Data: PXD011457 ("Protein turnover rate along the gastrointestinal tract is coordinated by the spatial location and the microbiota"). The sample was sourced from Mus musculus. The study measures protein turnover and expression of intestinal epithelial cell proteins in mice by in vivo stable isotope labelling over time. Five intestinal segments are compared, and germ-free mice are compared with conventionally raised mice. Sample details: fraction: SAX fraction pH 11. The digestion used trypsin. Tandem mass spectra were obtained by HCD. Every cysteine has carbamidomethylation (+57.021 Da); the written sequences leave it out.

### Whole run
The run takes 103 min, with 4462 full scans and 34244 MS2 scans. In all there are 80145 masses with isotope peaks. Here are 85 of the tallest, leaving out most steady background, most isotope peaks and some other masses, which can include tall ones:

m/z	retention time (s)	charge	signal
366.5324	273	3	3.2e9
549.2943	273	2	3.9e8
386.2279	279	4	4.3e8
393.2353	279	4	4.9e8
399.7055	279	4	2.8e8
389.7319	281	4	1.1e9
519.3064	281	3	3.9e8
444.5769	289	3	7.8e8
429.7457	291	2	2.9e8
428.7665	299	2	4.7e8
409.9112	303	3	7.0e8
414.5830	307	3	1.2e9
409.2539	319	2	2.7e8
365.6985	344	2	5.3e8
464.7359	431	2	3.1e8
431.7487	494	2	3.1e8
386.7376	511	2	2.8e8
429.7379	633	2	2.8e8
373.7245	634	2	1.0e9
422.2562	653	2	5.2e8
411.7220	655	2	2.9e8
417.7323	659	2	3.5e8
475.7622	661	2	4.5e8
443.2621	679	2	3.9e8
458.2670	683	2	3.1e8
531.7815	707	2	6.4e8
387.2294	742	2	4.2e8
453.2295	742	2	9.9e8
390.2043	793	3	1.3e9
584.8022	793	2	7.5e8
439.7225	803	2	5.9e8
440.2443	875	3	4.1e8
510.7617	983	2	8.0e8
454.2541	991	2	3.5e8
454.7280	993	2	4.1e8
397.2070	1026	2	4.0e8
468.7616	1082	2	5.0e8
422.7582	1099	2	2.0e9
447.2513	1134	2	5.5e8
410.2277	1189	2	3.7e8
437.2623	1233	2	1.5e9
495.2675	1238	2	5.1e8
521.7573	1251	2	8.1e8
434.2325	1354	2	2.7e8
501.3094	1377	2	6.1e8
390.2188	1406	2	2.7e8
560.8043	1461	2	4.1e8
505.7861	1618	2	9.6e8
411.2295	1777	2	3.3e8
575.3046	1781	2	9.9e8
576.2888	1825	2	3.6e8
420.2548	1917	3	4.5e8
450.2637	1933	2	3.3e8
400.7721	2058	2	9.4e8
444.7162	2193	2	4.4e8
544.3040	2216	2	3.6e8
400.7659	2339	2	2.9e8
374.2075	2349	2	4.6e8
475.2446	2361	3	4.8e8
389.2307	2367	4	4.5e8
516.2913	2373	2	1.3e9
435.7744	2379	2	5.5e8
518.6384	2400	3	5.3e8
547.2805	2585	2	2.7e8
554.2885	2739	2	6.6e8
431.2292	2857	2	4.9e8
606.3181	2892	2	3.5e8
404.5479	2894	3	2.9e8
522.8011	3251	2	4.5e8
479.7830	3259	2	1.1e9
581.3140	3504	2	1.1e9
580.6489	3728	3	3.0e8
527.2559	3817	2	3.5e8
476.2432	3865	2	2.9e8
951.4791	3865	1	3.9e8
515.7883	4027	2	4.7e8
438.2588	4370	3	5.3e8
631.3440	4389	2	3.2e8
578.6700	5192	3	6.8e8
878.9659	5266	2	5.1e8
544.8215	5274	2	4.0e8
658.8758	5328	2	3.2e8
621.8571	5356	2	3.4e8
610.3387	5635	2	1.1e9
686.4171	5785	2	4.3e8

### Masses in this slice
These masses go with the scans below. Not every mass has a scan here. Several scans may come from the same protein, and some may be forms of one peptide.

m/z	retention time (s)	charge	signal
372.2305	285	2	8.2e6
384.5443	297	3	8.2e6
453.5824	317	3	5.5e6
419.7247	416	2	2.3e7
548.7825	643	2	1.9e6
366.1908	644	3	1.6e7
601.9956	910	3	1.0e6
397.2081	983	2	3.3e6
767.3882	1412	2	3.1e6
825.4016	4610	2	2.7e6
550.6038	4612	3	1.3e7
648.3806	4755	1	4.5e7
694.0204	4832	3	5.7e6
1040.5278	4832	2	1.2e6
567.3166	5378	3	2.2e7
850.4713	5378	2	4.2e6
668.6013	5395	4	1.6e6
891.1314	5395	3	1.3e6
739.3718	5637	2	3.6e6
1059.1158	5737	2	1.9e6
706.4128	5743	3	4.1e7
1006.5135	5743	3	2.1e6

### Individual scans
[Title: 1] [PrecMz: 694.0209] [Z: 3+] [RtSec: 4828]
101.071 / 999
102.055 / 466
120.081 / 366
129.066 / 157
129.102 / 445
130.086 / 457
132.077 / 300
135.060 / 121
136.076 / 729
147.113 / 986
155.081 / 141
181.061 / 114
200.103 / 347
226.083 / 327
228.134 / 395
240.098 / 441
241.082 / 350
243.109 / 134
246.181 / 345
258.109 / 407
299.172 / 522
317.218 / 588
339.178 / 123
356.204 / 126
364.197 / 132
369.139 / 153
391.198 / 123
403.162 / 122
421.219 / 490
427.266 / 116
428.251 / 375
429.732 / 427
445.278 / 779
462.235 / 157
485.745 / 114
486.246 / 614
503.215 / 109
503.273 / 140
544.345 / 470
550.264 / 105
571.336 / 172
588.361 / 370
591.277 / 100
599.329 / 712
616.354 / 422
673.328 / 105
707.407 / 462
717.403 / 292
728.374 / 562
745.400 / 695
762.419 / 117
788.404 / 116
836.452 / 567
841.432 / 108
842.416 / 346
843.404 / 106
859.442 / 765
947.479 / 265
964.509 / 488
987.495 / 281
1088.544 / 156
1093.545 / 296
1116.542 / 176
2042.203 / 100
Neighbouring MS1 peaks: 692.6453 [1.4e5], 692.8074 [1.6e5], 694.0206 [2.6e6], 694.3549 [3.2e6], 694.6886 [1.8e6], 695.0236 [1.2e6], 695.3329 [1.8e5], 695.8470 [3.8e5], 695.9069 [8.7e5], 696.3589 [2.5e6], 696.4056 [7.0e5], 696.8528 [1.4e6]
Ranking:
1) QARFLENQEQEYVQAVK, 0.99
Fragment ions: 101.071 (a1) | 147.113 (y1) | 445.278 (y4) | 859.442 (b7) | 136.076 (Imm-Y) | 599.329 (b5-17) | 745.400 (b6) | 486.246 (b4-17) | 317.218 (y3) | 836.452 (y7) | 728.374 (b6-17) | 299.172 (int. VQA) | 421.219 (b7-18^2+) | 964.509 (y8) | 544.345 (y5) | 102.055 (Imm-E) | 707.407 (y6) | 130.086 (y1-17) | 129.102 (y1-18) | 240.098 (int. QE-18) | 616.354 (b5) | 258.109 (int. QE) | 228.134 (int. VQ) | 428.251 (y4-17) | 588.361 (a5) | 120.081 (Imm-F) | 200.103 (b2) | 842.416 (b7-17) | 246.181 (y2) | 1093.545 (y9) | 717.403 (a6) | 987.495 (b8) | 947.479 (y8-17) | 1116.542 (b9) | 462.235 (int. YVQA) | 1088.544 (a9) | 503.273 (b4) | 243.109 (int. NQ) | 364.197 (b6-18^2+) | 356.204 (b3) | 391.198 (int. YVQ) | 339.178 (b3-17) | 427.266 (y4-18) | 485.745 (b8-17^2+) | 841.432 (b7-18) | 550.264 (b9-17^2+)

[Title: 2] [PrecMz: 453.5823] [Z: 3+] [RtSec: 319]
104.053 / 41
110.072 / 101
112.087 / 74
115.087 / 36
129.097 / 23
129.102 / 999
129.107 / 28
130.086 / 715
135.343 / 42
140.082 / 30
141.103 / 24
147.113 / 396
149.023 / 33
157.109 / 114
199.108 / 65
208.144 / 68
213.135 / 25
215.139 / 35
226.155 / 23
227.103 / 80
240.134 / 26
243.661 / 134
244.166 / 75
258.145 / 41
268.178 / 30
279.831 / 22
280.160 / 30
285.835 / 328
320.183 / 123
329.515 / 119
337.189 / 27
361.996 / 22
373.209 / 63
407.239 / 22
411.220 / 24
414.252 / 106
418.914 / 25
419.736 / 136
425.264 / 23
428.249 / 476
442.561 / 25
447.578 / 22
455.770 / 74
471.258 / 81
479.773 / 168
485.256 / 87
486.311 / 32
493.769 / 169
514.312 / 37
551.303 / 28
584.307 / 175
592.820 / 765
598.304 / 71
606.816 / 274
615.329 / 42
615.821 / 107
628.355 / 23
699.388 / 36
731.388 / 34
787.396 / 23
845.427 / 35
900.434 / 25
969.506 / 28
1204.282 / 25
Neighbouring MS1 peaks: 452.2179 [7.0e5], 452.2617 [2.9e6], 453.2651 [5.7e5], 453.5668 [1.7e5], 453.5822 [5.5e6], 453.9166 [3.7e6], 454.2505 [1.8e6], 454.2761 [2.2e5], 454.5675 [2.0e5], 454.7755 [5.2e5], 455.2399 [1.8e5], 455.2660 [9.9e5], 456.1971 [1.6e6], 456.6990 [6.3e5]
Ranking: unidentified

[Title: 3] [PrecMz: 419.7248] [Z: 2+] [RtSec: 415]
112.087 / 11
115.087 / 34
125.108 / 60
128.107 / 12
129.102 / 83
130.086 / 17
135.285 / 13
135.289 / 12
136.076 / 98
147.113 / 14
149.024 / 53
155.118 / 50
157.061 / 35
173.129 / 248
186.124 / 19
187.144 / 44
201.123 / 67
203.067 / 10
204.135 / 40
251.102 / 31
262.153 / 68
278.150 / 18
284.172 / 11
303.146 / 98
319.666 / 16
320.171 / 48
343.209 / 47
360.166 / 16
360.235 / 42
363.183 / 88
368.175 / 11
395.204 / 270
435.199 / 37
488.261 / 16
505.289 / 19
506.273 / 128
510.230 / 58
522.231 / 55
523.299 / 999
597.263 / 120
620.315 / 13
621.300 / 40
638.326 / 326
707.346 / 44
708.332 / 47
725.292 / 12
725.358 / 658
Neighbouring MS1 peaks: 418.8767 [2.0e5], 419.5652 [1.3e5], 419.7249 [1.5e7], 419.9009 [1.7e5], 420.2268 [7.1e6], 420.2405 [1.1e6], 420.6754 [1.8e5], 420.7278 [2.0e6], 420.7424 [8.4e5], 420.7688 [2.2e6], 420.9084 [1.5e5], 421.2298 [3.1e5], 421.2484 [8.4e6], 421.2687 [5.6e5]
Ranking:
1) LSDYRGK, 0.99
Fragment ions: 523.299 (y4) | 725.358 (y6) | 638.326 (y5) | 173.129 (a2) | 506.273 (y4-17) | 136.076 (Imm-Y) | 363.183 (y6^2+) | 129.102 (y1-18) | 262.153 (y4^2+) | 201.123 (b2) | 522.231 (int. SDYR) | 320.171 (int. YR) | 708.332 (y6-17) | 343.209 (y3-17) | 707.346 (y6-18) | 360.235 (y3) | 204.135 (y2) | 621.300 (y5-17) | 435.199 (int. DYR) | 186.124 (y2-18) | 505.289 (y4-18) | 130.086 (y1-17) | 319.666 (y5^2+) | 147.113 (y1) | 620.315 (y5-18) | 112.087 (Imm-R-17) | 203.067 (int. SD)

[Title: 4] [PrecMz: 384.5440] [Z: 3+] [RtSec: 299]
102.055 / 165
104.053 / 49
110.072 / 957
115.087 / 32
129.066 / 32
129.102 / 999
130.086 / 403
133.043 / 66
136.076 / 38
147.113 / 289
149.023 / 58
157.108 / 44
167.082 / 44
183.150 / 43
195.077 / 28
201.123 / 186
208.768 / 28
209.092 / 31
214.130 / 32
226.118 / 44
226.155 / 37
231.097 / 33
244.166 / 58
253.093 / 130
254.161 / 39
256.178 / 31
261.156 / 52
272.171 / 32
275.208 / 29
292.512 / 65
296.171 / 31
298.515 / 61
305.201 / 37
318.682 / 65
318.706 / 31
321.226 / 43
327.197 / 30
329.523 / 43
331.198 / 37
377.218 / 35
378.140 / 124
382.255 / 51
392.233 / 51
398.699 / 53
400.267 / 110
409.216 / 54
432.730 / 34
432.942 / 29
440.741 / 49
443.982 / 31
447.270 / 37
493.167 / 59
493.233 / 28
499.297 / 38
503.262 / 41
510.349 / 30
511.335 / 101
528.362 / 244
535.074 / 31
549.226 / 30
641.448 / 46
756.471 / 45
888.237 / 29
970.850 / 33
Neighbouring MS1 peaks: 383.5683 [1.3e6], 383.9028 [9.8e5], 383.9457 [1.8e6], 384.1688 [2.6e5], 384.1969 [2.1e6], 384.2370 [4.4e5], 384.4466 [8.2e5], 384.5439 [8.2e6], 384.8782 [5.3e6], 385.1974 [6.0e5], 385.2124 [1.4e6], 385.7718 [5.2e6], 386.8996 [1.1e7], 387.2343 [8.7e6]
Ranking:
1) EEHDIPRKK, 0.99
Fragment ions: 129.102 (y1-18) | 110.072 (Imm-H) | 130.086 (y1-17) | 147.113 (y1) | 528.362 (y4) | 102.055 (a1) | 253.093 (int. HD) | 378.140 (b3-18) | 511.335 (y4-17) | 298.515 (y7^3+) | 493.167 (b4-18) | 382.255 (int. PRK) | 641.448 (y5) | 756.471 (y6) | 321.226 (y5^2+) | 503.262 (b8^2+) | 254.161 (int. PR) | 447.270 (y7^2+) | 231.097 (a2) | 510.349 (y4-18) | 275.208 (y2)

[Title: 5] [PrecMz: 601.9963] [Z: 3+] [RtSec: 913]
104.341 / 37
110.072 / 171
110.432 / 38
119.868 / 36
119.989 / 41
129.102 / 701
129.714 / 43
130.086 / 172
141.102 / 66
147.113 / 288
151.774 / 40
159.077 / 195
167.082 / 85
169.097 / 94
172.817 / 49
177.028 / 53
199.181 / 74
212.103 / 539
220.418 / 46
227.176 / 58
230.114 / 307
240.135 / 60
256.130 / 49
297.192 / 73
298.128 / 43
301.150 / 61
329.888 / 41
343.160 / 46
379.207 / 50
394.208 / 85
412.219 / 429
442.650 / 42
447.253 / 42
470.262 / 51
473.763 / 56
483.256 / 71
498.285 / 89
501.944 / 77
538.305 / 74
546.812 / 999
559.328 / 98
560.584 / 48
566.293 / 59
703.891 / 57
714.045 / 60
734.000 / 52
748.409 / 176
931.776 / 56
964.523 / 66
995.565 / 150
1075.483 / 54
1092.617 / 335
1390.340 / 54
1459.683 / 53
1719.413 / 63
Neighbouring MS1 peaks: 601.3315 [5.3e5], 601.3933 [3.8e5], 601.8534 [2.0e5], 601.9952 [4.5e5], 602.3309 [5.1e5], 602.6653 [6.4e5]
Ranking:
1) ASAAPAKDPPARTAPGPTK, 0.90
Fragment ions: 546.812 (y11^2+) | 129.102 (y1-18) | 212.103 (b3-18) | 412.219 (int. PAKD) | 1092.617 (y11) | 230.114 (b3) | 147.113 (y1) | 159.077 (b2) | 130.086 (y1-17) | 995.565 (y10) | 169.097 (int. AP) | 498.285 (y10^2+) | 297.192 (int. PAK) | 141.102 (int. AP-28) | 301.150 (b4) | 240.135 (int. AAP) | 703.891 (y14^2+) | 256.130 (int. GPT)

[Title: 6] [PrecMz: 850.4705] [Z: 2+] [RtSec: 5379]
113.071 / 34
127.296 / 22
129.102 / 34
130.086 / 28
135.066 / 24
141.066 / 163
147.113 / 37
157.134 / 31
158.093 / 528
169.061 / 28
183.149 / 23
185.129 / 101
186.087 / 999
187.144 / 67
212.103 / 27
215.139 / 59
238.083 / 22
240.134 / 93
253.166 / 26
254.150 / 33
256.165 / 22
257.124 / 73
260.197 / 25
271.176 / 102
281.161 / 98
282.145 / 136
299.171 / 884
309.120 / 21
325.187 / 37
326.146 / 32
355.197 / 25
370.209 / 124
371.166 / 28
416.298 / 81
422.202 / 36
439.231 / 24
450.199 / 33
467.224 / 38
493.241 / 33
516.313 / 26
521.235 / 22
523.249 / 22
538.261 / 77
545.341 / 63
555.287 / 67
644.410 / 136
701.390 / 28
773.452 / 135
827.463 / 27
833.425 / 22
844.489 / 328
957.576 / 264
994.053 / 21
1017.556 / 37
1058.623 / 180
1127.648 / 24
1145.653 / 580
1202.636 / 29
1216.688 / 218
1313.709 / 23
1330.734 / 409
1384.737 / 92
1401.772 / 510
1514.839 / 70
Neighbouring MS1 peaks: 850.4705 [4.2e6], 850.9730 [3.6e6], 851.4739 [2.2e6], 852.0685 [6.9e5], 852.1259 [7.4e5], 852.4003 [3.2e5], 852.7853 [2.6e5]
Ranking:
1) NAIANASTLAEVERLK, 0.99
Fragment ions: 186.087 (b2) | 299.171 (b3) | 1145.653 (y10) | 158.093 (a2) | 1401.772 (y13) | 1330.734 (y12) | 844.489 (y7) | 957.576 (y8) | 1216.688 (y11) | 1058.623 (y9) | 644.410 (y5) | 282.145 (b3-17) | 773.452 (y6) | 370.209 (b4) | 271.176 (a3) | 185.129 (int. AI) | 281.161 (b3-18) | 1384.737 (y13-17) | 416.298 (y3) | 538.261 (b6-17) | 257.124 (int. ANA) | 555.287 (b6) | 187.144 (int. TL-28) | 545.341 (y4) | 215.139 (int. TL) | 467.224 (b5-17) | 147.113 (y1) | 129.102 (y1-18) | 157.134 (int. AI-28) | 130.086 (y1-17) | 701.390 (y13^2+) | 169.061 (b2-17) | 827.463 (y7-17) | 260.197 (y2) | 1127.648 (y10-18) | 1313.709 (y12-17) | 256.165 (int. AIA)

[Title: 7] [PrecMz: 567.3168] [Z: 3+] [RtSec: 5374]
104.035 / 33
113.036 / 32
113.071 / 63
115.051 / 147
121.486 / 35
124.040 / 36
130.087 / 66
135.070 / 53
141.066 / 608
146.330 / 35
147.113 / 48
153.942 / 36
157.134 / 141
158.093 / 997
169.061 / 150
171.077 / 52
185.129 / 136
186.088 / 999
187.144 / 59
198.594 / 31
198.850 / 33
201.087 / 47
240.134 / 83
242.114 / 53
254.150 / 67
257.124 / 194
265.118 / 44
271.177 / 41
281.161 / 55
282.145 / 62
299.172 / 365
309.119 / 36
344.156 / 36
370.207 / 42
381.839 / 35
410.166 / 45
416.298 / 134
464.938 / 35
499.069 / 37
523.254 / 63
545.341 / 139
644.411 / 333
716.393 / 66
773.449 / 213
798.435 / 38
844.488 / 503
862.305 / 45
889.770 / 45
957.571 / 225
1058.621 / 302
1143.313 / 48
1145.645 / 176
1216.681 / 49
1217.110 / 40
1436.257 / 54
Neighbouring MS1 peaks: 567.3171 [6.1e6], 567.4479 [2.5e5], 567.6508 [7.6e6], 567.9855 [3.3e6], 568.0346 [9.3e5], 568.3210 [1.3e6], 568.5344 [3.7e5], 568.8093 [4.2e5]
Same neutral mass as scan 6, at another charge and at about the same time. Recurring here: that scan's y4, y5, y6, y7, y8, y9, y10 and y11.
Ranking:
1) NAIANASTLAEVERLK, 0.99
Fragment ions: 186.088 (b2) | 158.093 (a2) | 844.488 (y7) | 299.172 (b3) | 644.411 (y5) | 1058.621 (y9) | 957.571 (y8) | 773.449 (y6) | 257.124 (int. ANA) | 1145.645 (y10) | 169.061 (b2-17) | 157.134 (int. AI-28) | 545.341 (y4) | 185.129 (int. AI) | 416.298 (y3) | 130.087 (y1-17) | 282.145 (b3-17) | 281.161 (b3-18) | 1216.681 (y11) | 147.113 (y1) | 201.087 (int. AE) | 370.207 (b4) | 271.177 (a3) | 344.156 (int. ANAS)

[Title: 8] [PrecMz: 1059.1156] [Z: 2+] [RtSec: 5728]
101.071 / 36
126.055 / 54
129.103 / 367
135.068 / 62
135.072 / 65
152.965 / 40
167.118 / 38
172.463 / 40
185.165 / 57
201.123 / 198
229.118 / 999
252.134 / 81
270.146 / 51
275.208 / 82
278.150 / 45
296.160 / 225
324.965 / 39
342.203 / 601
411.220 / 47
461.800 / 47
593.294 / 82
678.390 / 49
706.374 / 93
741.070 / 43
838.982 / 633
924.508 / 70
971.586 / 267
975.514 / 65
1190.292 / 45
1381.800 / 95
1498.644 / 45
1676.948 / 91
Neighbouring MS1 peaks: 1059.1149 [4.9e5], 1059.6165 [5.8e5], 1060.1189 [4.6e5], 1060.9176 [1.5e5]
Ranking:
1) VELVPPTPAEIPTAIQSVKK, 0.90
Fragment ions: 229.118 (b2) | 838.982 (y16^2+) | 342.203 (b3) | 129.103 (y1-18) | 971.586 (y9) | 296.160 (int. PPT) | 201.123 (a2) | 1381.800 (y13) | 1676.948 (y16) | 275.208 (y2) | 593.294 (int. PPTPAE) | 252.134 (int. TPA-18) | 270.146 (int. TPA) | 278.150 (int. PPT-18) | 101.071 (Imm-Q)

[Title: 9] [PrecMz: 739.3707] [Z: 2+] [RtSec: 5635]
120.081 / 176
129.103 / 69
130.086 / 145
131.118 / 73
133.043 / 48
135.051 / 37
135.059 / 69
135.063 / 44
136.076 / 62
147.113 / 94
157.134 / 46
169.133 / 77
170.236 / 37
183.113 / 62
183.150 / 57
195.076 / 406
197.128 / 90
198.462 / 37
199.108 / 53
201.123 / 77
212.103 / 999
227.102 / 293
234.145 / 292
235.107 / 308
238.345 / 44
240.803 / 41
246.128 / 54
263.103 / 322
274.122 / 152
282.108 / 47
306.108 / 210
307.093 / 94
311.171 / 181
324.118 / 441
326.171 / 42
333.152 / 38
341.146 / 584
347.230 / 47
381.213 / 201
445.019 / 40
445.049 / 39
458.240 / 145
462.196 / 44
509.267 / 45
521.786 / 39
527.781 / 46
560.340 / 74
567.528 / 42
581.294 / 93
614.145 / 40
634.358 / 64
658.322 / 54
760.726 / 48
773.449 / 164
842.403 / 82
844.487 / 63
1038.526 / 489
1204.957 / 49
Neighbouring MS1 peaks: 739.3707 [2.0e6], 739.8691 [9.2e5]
Ranking:
1) NPEVPVNFAEFSK, 0.99
Fragment ions: 212.103 (b2) | 341.146 (b3) | 1038.526 (y9) | 324.118 (b3-17) | 195.076 (b2-17) | 235.107 (int. FS) | 227.102 (int. PE) | 234.145 (y2) | 381.213 (y3) | 311.171 (int. PVN) | 120.081 (Imm-F) | 130.086 (y1-17) | 458.240 (int. PVNF) | 147.113 (y1) | 581.294 (y5) | 197.128 (int. VP) | 842.403 (y7) | 169.133 (int. VP-28) | 129.103 (y1-18) | 658.322 (int. PVNFAE) | 199.108 (int. PE-28) | 462.196 (int. NFAE) | 326.171 (int. PEV)

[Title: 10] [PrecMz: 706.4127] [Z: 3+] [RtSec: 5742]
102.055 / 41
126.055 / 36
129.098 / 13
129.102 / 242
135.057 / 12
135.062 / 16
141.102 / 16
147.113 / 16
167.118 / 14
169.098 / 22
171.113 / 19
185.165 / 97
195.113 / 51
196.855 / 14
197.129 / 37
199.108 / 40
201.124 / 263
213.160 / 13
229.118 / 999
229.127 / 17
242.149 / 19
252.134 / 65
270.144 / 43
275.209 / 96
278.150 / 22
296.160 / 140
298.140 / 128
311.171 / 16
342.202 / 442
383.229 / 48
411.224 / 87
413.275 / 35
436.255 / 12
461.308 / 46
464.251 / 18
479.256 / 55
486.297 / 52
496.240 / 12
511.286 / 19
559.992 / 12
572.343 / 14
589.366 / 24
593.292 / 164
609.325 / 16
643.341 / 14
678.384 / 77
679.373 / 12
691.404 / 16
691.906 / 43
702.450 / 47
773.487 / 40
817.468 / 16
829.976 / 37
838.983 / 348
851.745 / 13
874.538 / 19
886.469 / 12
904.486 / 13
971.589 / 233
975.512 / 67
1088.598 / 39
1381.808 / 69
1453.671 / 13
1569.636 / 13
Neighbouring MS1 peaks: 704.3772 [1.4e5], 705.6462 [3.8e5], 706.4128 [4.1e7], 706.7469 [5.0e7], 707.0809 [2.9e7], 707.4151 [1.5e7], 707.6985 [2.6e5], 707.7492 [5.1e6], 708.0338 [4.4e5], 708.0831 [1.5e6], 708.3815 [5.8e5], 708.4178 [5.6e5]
The same neutral mass as scan 8, at another charge and at about the same time. Shared peaks include scan 8's b2, b3, y2, y9, y13 and y16^2+.
Ranking:
1) VELVPPTPAEIPTAIQSVKK, 0.99
Fragment ions: 229.118 (b2) | 342.202 (b3) | 838.983 (y16^2+) | 201.124 (a2) | 129.102 (y1-18) | 971.589 (y9) | 593.292 (int. PPTPAE) | 296.160 (int. PPT) | 298.140 (int. PAE) | 185.165 (int. LV-28) | 275.209 (y2) | 411.224 (int. PAEI) | 1381.808 (y13) | 252.134 (int. TPA-18) | 486.297 (y9^2+) | 195.113 (int. PP) | 383.229 (int. IPTA) | 702.450 (y6) | 461.308 (y4) | 270.144 (int. TPA) | 102.055 (Imm-E) | 773.487 (y7) | 199.108 (int. PT) | 829.976 (y16-18^2+) | 197.129 (int. VP) | 589.366 (y5) | 169.098 (int. PA) | 278.150 (int. PPT-18) | 874.538 (y8) | 242.149 (int. IQ) | 511.286 (int. PTAIQ) | 171.113 (int. PT-28) | 464.251 (int. PPTPA) | 147.113 (y1) | 609.325 (int. PTPAEI) | 141.102 (int. PA-28) | 691.404 (y13^2+) | 572.343 (y5-17) | 167.118 (int. PP-28) | 213.160 (int. LV) | 496.240 (int. PTPAE)

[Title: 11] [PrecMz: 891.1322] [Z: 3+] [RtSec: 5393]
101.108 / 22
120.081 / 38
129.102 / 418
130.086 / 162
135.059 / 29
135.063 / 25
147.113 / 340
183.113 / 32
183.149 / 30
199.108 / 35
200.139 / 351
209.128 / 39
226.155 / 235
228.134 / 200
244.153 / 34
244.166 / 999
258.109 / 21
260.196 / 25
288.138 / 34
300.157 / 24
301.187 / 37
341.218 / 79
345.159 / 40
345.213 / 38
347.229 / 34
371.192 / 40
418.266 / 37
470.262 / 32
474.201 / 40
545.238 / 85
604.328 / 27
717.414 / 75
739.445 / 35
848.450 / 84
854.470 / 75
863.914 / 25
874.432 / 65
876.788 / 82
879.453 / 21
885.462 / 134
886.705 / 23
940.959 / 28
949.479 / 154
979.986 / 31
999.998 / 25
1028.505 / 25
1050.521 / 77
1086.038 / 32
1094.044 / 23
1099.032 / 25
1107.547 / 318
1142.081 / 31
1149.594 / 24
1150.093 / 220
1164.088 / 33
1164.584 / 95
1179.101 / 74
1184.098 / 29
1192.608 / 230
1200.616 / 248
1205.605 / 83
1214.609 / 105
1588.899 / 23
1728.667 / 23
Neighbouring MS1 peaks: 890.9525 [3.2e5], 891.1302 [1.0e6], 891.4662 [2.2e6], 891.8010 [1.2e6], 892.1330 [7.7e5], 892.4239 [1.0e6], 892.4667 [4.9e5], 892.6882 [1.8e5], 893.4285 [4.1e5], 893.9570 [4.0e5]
Ranking:
1) NIIELRDNFNNSPRVDTTNLTPK, 0.99
Fragment ions: 244.166 (y2) | 129.102 (y1-18) | 200.139 (a2) | 147.113 (y1) | 1107.547 (b19^2+) | 226.155 (y2-18) | 228.134 (b2) | 130.086 (y1-17) | 949.479 (b16^2+) | 885.462 (prec-17^3+) | 1214.609 (b21^2+) | 1205.605 (b21-18^2+) | 341.218 (b3) | 1050.521 (b18^2+) | 854.470 (b7) | 345.213 (y3) | 120.081 (Imm-F) | 199.108 (int. TP) | 739.445 (b6) | 1164.088 (b20^2+) | 470.262 (b4) | 940.959 (b16-17^2+) | 999.998 (b17^2+) | 1099.032 (b19-17^2+) | 101.108 (Imm-K)

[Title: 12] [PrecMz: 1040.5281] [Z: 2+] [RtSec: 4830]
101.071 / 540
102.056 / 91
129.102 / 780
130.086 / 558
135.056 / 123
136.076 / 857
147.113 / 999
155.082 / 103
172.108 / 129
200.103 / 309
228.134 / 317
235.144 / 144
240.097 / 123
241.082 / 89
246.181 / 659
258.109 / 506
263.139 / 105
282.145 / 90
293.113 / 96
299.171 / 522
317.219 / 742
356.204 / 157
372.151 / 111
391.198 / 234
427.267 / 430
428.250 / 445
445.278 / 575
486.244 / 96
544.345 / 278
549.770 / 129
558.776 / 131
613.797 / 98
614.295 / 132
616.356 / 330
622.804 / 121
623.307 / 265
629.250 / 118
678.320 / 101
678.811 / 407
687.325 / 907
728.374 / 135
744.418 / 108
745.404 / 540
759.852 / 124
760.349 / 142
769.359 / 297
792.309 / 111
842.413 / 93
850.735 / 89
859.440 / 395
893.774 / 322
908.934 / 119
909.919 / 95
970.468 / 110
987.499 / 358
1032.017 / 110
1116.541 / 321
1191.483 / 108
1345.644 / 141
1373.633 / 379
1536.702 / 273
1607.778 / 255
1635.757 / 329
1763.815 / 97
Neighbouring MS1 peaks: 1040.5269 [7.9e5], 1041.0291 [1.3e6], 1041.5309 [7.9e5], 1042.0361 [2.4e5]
Same neutral mass as scan 1, in a different charge state and at about the same time. Shared peaks include that scan's b7, b8, b9, y1, y2, y3, y4 and y5.
Ranking:
1) QARFLENQEQEYVQAVK, 0.99
Fragment ions: 147.113 (y1) | 687.325 (b11^2+) | 136.076 (Imm-Y) | 129.102 (y1-18) | 317.219 (y3) | 246.181 (y2) | 445.278 (y4) | 130.086 (y1-17) | 101.071 (a1) | 745.404 (b6) | 299.171 (int. VQA) | 258.109 (int. QE) | 428.250 (y4-17) | 427.267 (y4-18) | 678.811 (b11-17^2+) | 859.440 (b7) | 1373.633 (b11) | 987.499 (b8) | 616.356 (b5) | 1116.541 (b9) | 228.134 (int. VQ) | 200.103 (b2) | 544.345 (y5) | 1536.702 (b12) | 391.198 (int. YVQ) | 356.204 (b3) | 235.144 (int. YV-28) | 760.349 (b12-17^2+) | 1345.644 (a11) | 728.374 (b6-17) | 614.295 (b10-17^2+) | 558.776 (b9^2+) | 172.108 (a2) | 549.770 (b9-18^2+) | 759.852 (b12-18^2+) | 240.097 (int. QE-18) | 622.804 (b10^2+) | 908.934 (b15-18^2+) | 372.151 (int. ENQ) | 1032.017 (prec-17^2+) | 970.468 (b8-17) | 263.139 (int. YV) | 678.320 (b11-18^2+) | 613.797 (b10-18^2+) | 486.244 (b4-17) | 293.113 (int. EY) | 842.413 (b7-17) | 102.056 (Imm-E)

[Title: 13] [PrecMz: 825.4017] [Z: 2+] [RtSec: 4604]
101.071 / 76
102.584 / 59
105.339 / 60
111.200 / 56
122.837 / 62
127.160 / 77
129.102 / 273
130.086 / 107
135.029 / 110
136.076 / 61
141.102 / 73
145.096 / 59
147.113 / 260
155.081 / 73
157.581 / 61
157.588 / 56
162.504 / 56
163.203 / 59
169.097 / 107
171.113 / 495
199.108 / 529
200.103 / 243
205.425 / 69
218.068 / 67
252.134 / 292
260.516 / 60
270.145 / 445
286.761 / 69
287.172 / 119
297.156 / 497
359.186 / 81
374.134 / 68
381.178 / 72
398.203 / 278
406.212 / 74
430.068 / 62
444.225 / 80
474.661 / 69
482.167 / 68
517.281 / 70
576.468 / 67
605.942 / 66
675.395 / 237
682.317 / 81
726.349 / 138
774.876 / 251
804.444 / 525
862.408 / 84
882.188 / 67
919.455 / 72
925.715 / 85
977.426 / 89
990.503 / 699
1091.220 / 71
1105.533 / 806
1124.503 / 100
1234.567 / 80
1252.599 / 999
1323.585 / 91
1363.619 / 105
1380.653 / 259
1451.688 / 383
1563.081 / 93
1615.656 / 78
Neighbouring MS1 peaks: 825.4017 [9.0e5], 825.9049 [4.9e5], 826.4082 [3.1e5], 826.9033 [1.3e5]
Ranking:
1) TPAQFDADELRGAMK, 0.99
Fragment ions: 1252.599 (y11) | 1105.533 (y10) | 990.503 (y9) | 199.108 (b2) | 804.444 (y7) | 297.156 (int. PAQ) | 171.113 (a2) | 270.145 (b3) | 1451.688 (y13) | 252.134 (b3-18) | 398.203 (b4) | 129.102 (y1-18) | 147.113 (y1) | 1380.653 (y12) | 774.876 (y14^2+) | 200.103 (int. AQ) | 675.395 (y6) | 726.349 (y13^2+) | 169.097 (int. PA) | 130.086 (y1-17) | 1363.619 (y12-17) | 682.317 (y12-17^2+) | 444.225 (int. PAQF) | 101.071 (Imm-Q) | 406.212 (y4) | 141.102 (int. PA-28) | 381.178 (b4-17)

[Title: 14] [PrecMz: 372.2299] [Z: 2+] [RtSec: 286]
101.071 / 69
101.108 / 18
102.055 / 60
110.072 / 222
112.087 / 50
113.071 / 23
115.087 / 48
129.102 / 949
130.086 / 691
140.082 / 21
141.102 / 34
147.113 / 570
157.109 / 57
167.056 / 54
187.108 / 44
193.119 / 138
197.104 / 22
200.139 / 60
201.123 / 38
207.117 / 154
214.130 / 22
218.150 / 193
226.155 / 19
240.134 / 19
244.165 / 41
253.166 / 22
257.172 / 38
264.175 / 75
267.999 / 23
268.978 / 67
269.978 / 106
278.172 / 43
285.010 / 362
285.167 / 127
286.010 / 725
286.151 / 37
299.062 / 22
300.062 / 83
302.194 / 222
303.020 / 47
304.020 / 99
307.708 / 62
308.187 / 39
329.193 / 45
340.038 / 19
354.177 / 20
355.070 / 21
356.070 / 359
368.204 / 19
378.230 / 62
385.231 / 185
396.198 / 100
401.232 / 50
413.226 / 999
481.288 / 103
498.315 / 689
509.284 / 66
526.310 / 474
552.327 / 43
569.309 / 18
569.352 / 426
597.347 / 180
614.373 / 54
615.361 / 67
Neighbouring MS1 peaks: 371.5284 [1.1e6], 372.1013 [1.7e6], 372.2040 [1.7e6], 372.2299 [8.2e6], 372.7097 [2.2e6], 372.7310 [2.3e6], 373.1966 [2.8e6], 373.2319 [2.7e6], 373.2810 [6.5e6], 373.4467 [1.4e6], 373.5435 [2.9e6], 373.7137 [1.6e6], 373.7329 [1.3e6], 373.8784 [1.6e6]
Ranking:
1) RGAQLAK, 0.98
Fragment ions: 413.226 (b4) | 129.102 (y1-18) | 130.086 (y1-17) | 498.315 (a5) | 147.113 (y1) | 526.310 (b5) | 569.352 (a6) | 218.150 (y2) | 385.231 (a4) | 597.347 (b6) | 207.117 (b4^2+) | 285.167 (b3) | 396.198 (b4-17) | 101.071 (Imm-Q) | 509.284 (b5-17) | 200.139 (y2-18) | 112.087 (Imm-R-17) | 257.172 (a3) | 201.123 (y2-17) | 214.130 (b2) | 197.104 (b2-17) | 101.108 (Imm-K)

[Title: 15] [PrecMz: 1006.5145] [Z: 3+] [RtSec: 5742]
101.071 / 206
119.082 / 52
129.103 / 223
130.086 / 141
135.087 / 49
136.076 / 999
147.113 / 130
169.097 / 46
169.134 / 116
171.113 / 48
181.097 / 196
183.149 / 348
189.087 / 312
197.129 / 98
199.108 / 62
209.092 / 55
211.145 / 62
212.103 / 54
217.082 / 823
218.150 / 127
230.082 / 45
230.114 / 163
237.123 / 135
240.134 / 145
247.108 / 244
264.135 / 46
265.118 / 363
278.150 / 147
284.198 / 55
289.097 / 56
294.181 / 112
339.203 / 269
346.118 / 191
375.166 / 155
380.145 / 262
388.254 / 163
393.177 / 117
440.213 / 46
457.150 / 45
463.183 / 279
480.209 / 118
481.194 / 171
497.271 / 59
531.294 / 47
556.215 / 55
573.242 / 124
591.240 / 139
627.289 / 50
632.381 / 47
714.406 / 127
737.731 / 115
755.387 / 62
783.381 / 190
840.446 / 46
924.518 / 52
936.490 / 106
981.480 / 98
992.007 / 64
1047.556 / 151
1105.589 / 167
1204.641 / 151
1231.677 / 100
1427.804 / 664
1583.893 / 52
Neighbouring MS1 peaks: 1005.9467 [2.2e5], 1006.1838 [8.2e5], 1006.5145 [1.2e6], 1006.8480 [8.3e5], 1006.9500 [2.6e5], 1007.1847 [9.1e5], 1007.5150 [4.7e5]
Ranking:
1) SEYTQPTPIQCQGVPVALSGRDMIGIAK isolated at M+1, 0.99
Fragment ions: 136.076 (Imm-Y) | 217.082 (b2) | 1427.804 (y14) | 265.118 (int. YT) | 183.149 (int. PI-28) | 189.087 (a2) | 463.183 (b4-18) | 339.203 (int. PIQ) | 380.145 (b3) | 247.108 (int. YT-18) | 129.103 (y1-18) | 101.071 (Imm-Q) | 181.097 (int. PT-18) | 346.118 (int. CQG) | 481.194 (b4) | 1105.589 (y21^2+) | 230.114 (int. TQ) | 388.254 (y4) | 375.166 (int. YTQ-18) | 1047.556 (y10) | 1204.641 (y23^2+) | 130.086 (y1-17) | 591.240 (b5-18) | 237.123 (int. YT-28) | 147.113 (y1) | 714.406 (y14^2+) | 218.150 (y2) | 393.177 (int. YTQ) | 169.134 (int. VP-28) | 936.490 (y18^2+) | 1231.677 (y12) | 197.129 (int. VP) | 992.007 (y19-17^2+) | 199.108 (int. PT) | 211.145 (int. PI) | 289.097 (int. QC) | 284.198 (int. VAL) | 212.103 (int. TQ-18) | 1583.893 (y16) | 627.289 (int. PIQCQ) | 171.113 (int. VA) | 632.381 (y6)

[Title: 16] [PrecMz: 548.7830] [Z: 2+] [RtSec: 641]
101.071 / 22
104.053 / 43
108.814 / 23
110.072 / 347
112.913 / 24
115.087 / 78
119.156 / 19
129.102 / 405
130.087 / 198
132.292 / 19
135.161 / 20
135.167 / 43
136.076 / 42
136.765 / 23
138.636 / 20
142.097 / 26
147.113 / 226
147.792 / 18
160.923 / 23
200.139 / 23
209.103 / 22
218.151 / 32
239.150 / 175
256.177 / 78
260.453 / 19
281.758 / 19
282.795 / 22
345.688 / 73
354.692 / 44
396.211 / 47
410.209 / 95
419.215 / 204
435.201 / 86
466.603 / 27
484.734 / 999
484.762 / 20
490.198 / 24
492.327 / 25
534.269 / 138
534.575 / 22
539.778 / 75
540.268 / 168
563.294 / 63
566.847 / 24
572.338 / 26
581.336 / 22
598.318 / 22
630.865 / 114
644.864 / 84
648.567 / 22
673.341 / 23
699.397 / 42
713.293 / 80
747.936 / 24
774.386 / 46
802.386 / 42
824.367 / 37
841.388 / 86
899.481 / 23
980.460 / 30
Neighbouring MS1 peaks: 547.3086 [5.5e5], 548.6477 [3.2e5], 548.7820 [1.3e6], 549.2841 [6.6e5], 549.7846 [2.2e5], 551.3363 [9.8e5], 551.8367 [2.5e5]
Ranking:
1) VRYDREMK, 0.98
Fragment ions: 129.102 (y1-18) | 147.113 (y1) | 130.087 (y1-17) | 239.150 (b2-17) | 540.268 (prec-17^2+) | 534.269 (b4) | 410.209 (b6^2+) | 841.388 (y6) | 435.201 (int. RYD) | 256.177 (b2) | 539.778 (prec-18^2+) | 345.688 (b5^2+) | 563.294 (y4) | 104.053 (Imm-M) | 136.076 (Imm-Y) | 802.386 (b6-17) | 824.367 (y6-17) | 980.460 (y7-17) | 673.341 (b5-17)

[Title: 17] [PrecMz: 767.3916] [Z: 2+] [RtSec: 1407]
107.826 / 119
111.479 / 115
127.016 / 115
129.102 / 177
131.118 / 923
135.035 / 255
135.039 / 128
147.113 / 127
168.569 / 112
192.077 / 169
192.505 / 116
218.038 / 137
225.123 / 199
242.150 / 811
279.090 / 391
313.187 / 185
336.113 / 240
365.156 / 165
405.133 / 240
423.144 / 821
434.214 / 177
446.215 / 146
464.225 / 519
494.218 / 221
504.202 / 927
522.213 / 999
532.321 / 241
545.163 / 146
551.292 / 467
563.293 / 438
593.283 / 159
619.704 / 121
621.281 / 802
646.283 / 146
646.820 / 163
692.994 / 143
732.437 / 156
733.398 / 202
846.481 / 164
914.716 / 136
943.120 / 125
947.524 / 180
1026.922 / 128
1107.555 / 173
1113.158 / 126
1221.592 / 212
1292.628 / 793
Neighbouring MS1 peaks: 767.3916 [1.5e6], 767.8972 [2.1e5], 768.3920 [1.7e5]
Ranking:
1) LQANCTNSITRQK, 0.99
Fragment ions: 242.150 (b2) | 1292.628 (y11) | 532.321 (y4) | 1221.592 (y10) | 225.123 (b2-17) | 313.187 (b3) | 947.524 (y8) | 129.102 (y1-18) | 1107.555 (y9) | 846.481 (y7) | 646.820 (y11^2+) | 732.437 (y6) | 147.113 (y1)

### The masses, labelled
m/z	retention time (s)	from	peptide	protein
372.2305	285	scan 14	RGAQLAK	Snrpa1
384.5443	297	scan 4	EEHDIPRKK	Ppa2
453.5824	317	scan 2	unlabelled	-
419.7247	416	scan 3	LSDYRGK	Prdx2
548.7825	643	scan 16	VRYDREMK	Hmgb3
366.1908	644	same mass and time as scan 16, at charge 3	VRYDREMK	Hmgb3
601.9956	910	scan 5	ASAAPAKDPPARTAPGPTK	Tcof1
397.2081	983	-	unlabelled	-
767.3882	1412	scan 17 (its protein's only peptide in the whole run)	LQANCTNSITRQK	Tmem120a (rests on one peptide)
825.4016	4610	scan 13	TPAQFDADELRGAMK	Anxa1
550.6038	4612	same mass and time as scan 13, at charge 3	TPAQFDADELRGAMK	Anxa1
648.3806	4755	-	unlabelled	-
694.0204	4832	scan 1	QARFLENQEQEYVQAVK	Anxa1
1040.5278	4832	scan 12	QARFLENQEQEYVQAVK	Anxa1
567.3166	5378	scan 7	NAIANASTLAEVERLK	Snrpa1
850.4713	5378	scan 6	NAIANASTLAEVERLK	Snrpa1
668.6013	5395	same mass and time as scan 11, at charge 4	NIIELRDNFNNSPRVDTTNLTPK	Clca4a
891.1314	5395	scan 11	NIIELRDNFNNSPRVDTTNLTPK	Clca4a
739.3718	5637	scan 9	NPEVPVNFAEFSK	Hmgb3
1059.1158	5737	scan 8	VELVPPTPAEIPTAIQSVKK	Atp5mg
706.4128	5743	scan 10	VELVPPTPAEIPTAIQSVKK	Atp5mg
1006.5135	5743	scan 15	SEYTQPTPIQCQGVPVALSGRDMIGIAK isolated at M+1	Ddx42

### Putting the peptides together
- Scans 1, 12 and 13: 2 peptides of Annexin A1 (Anxa1, P10107). These scans cover residues 10-26 and 114-128 of its 346 residues.
- Scans 6, 7 and 14: 2 peptides of U2 small nuclear ribonucleoprotein A' (Snrpa1, P57784). These scans cover residues 166-172 and 206-221 of its 255 residues.
- Scans 9 and 16: 2 peptides of High mobility group protein B3 (Hmgb3, O54879). These scans cover residues 31-43 and 69-76 of its 200 residues.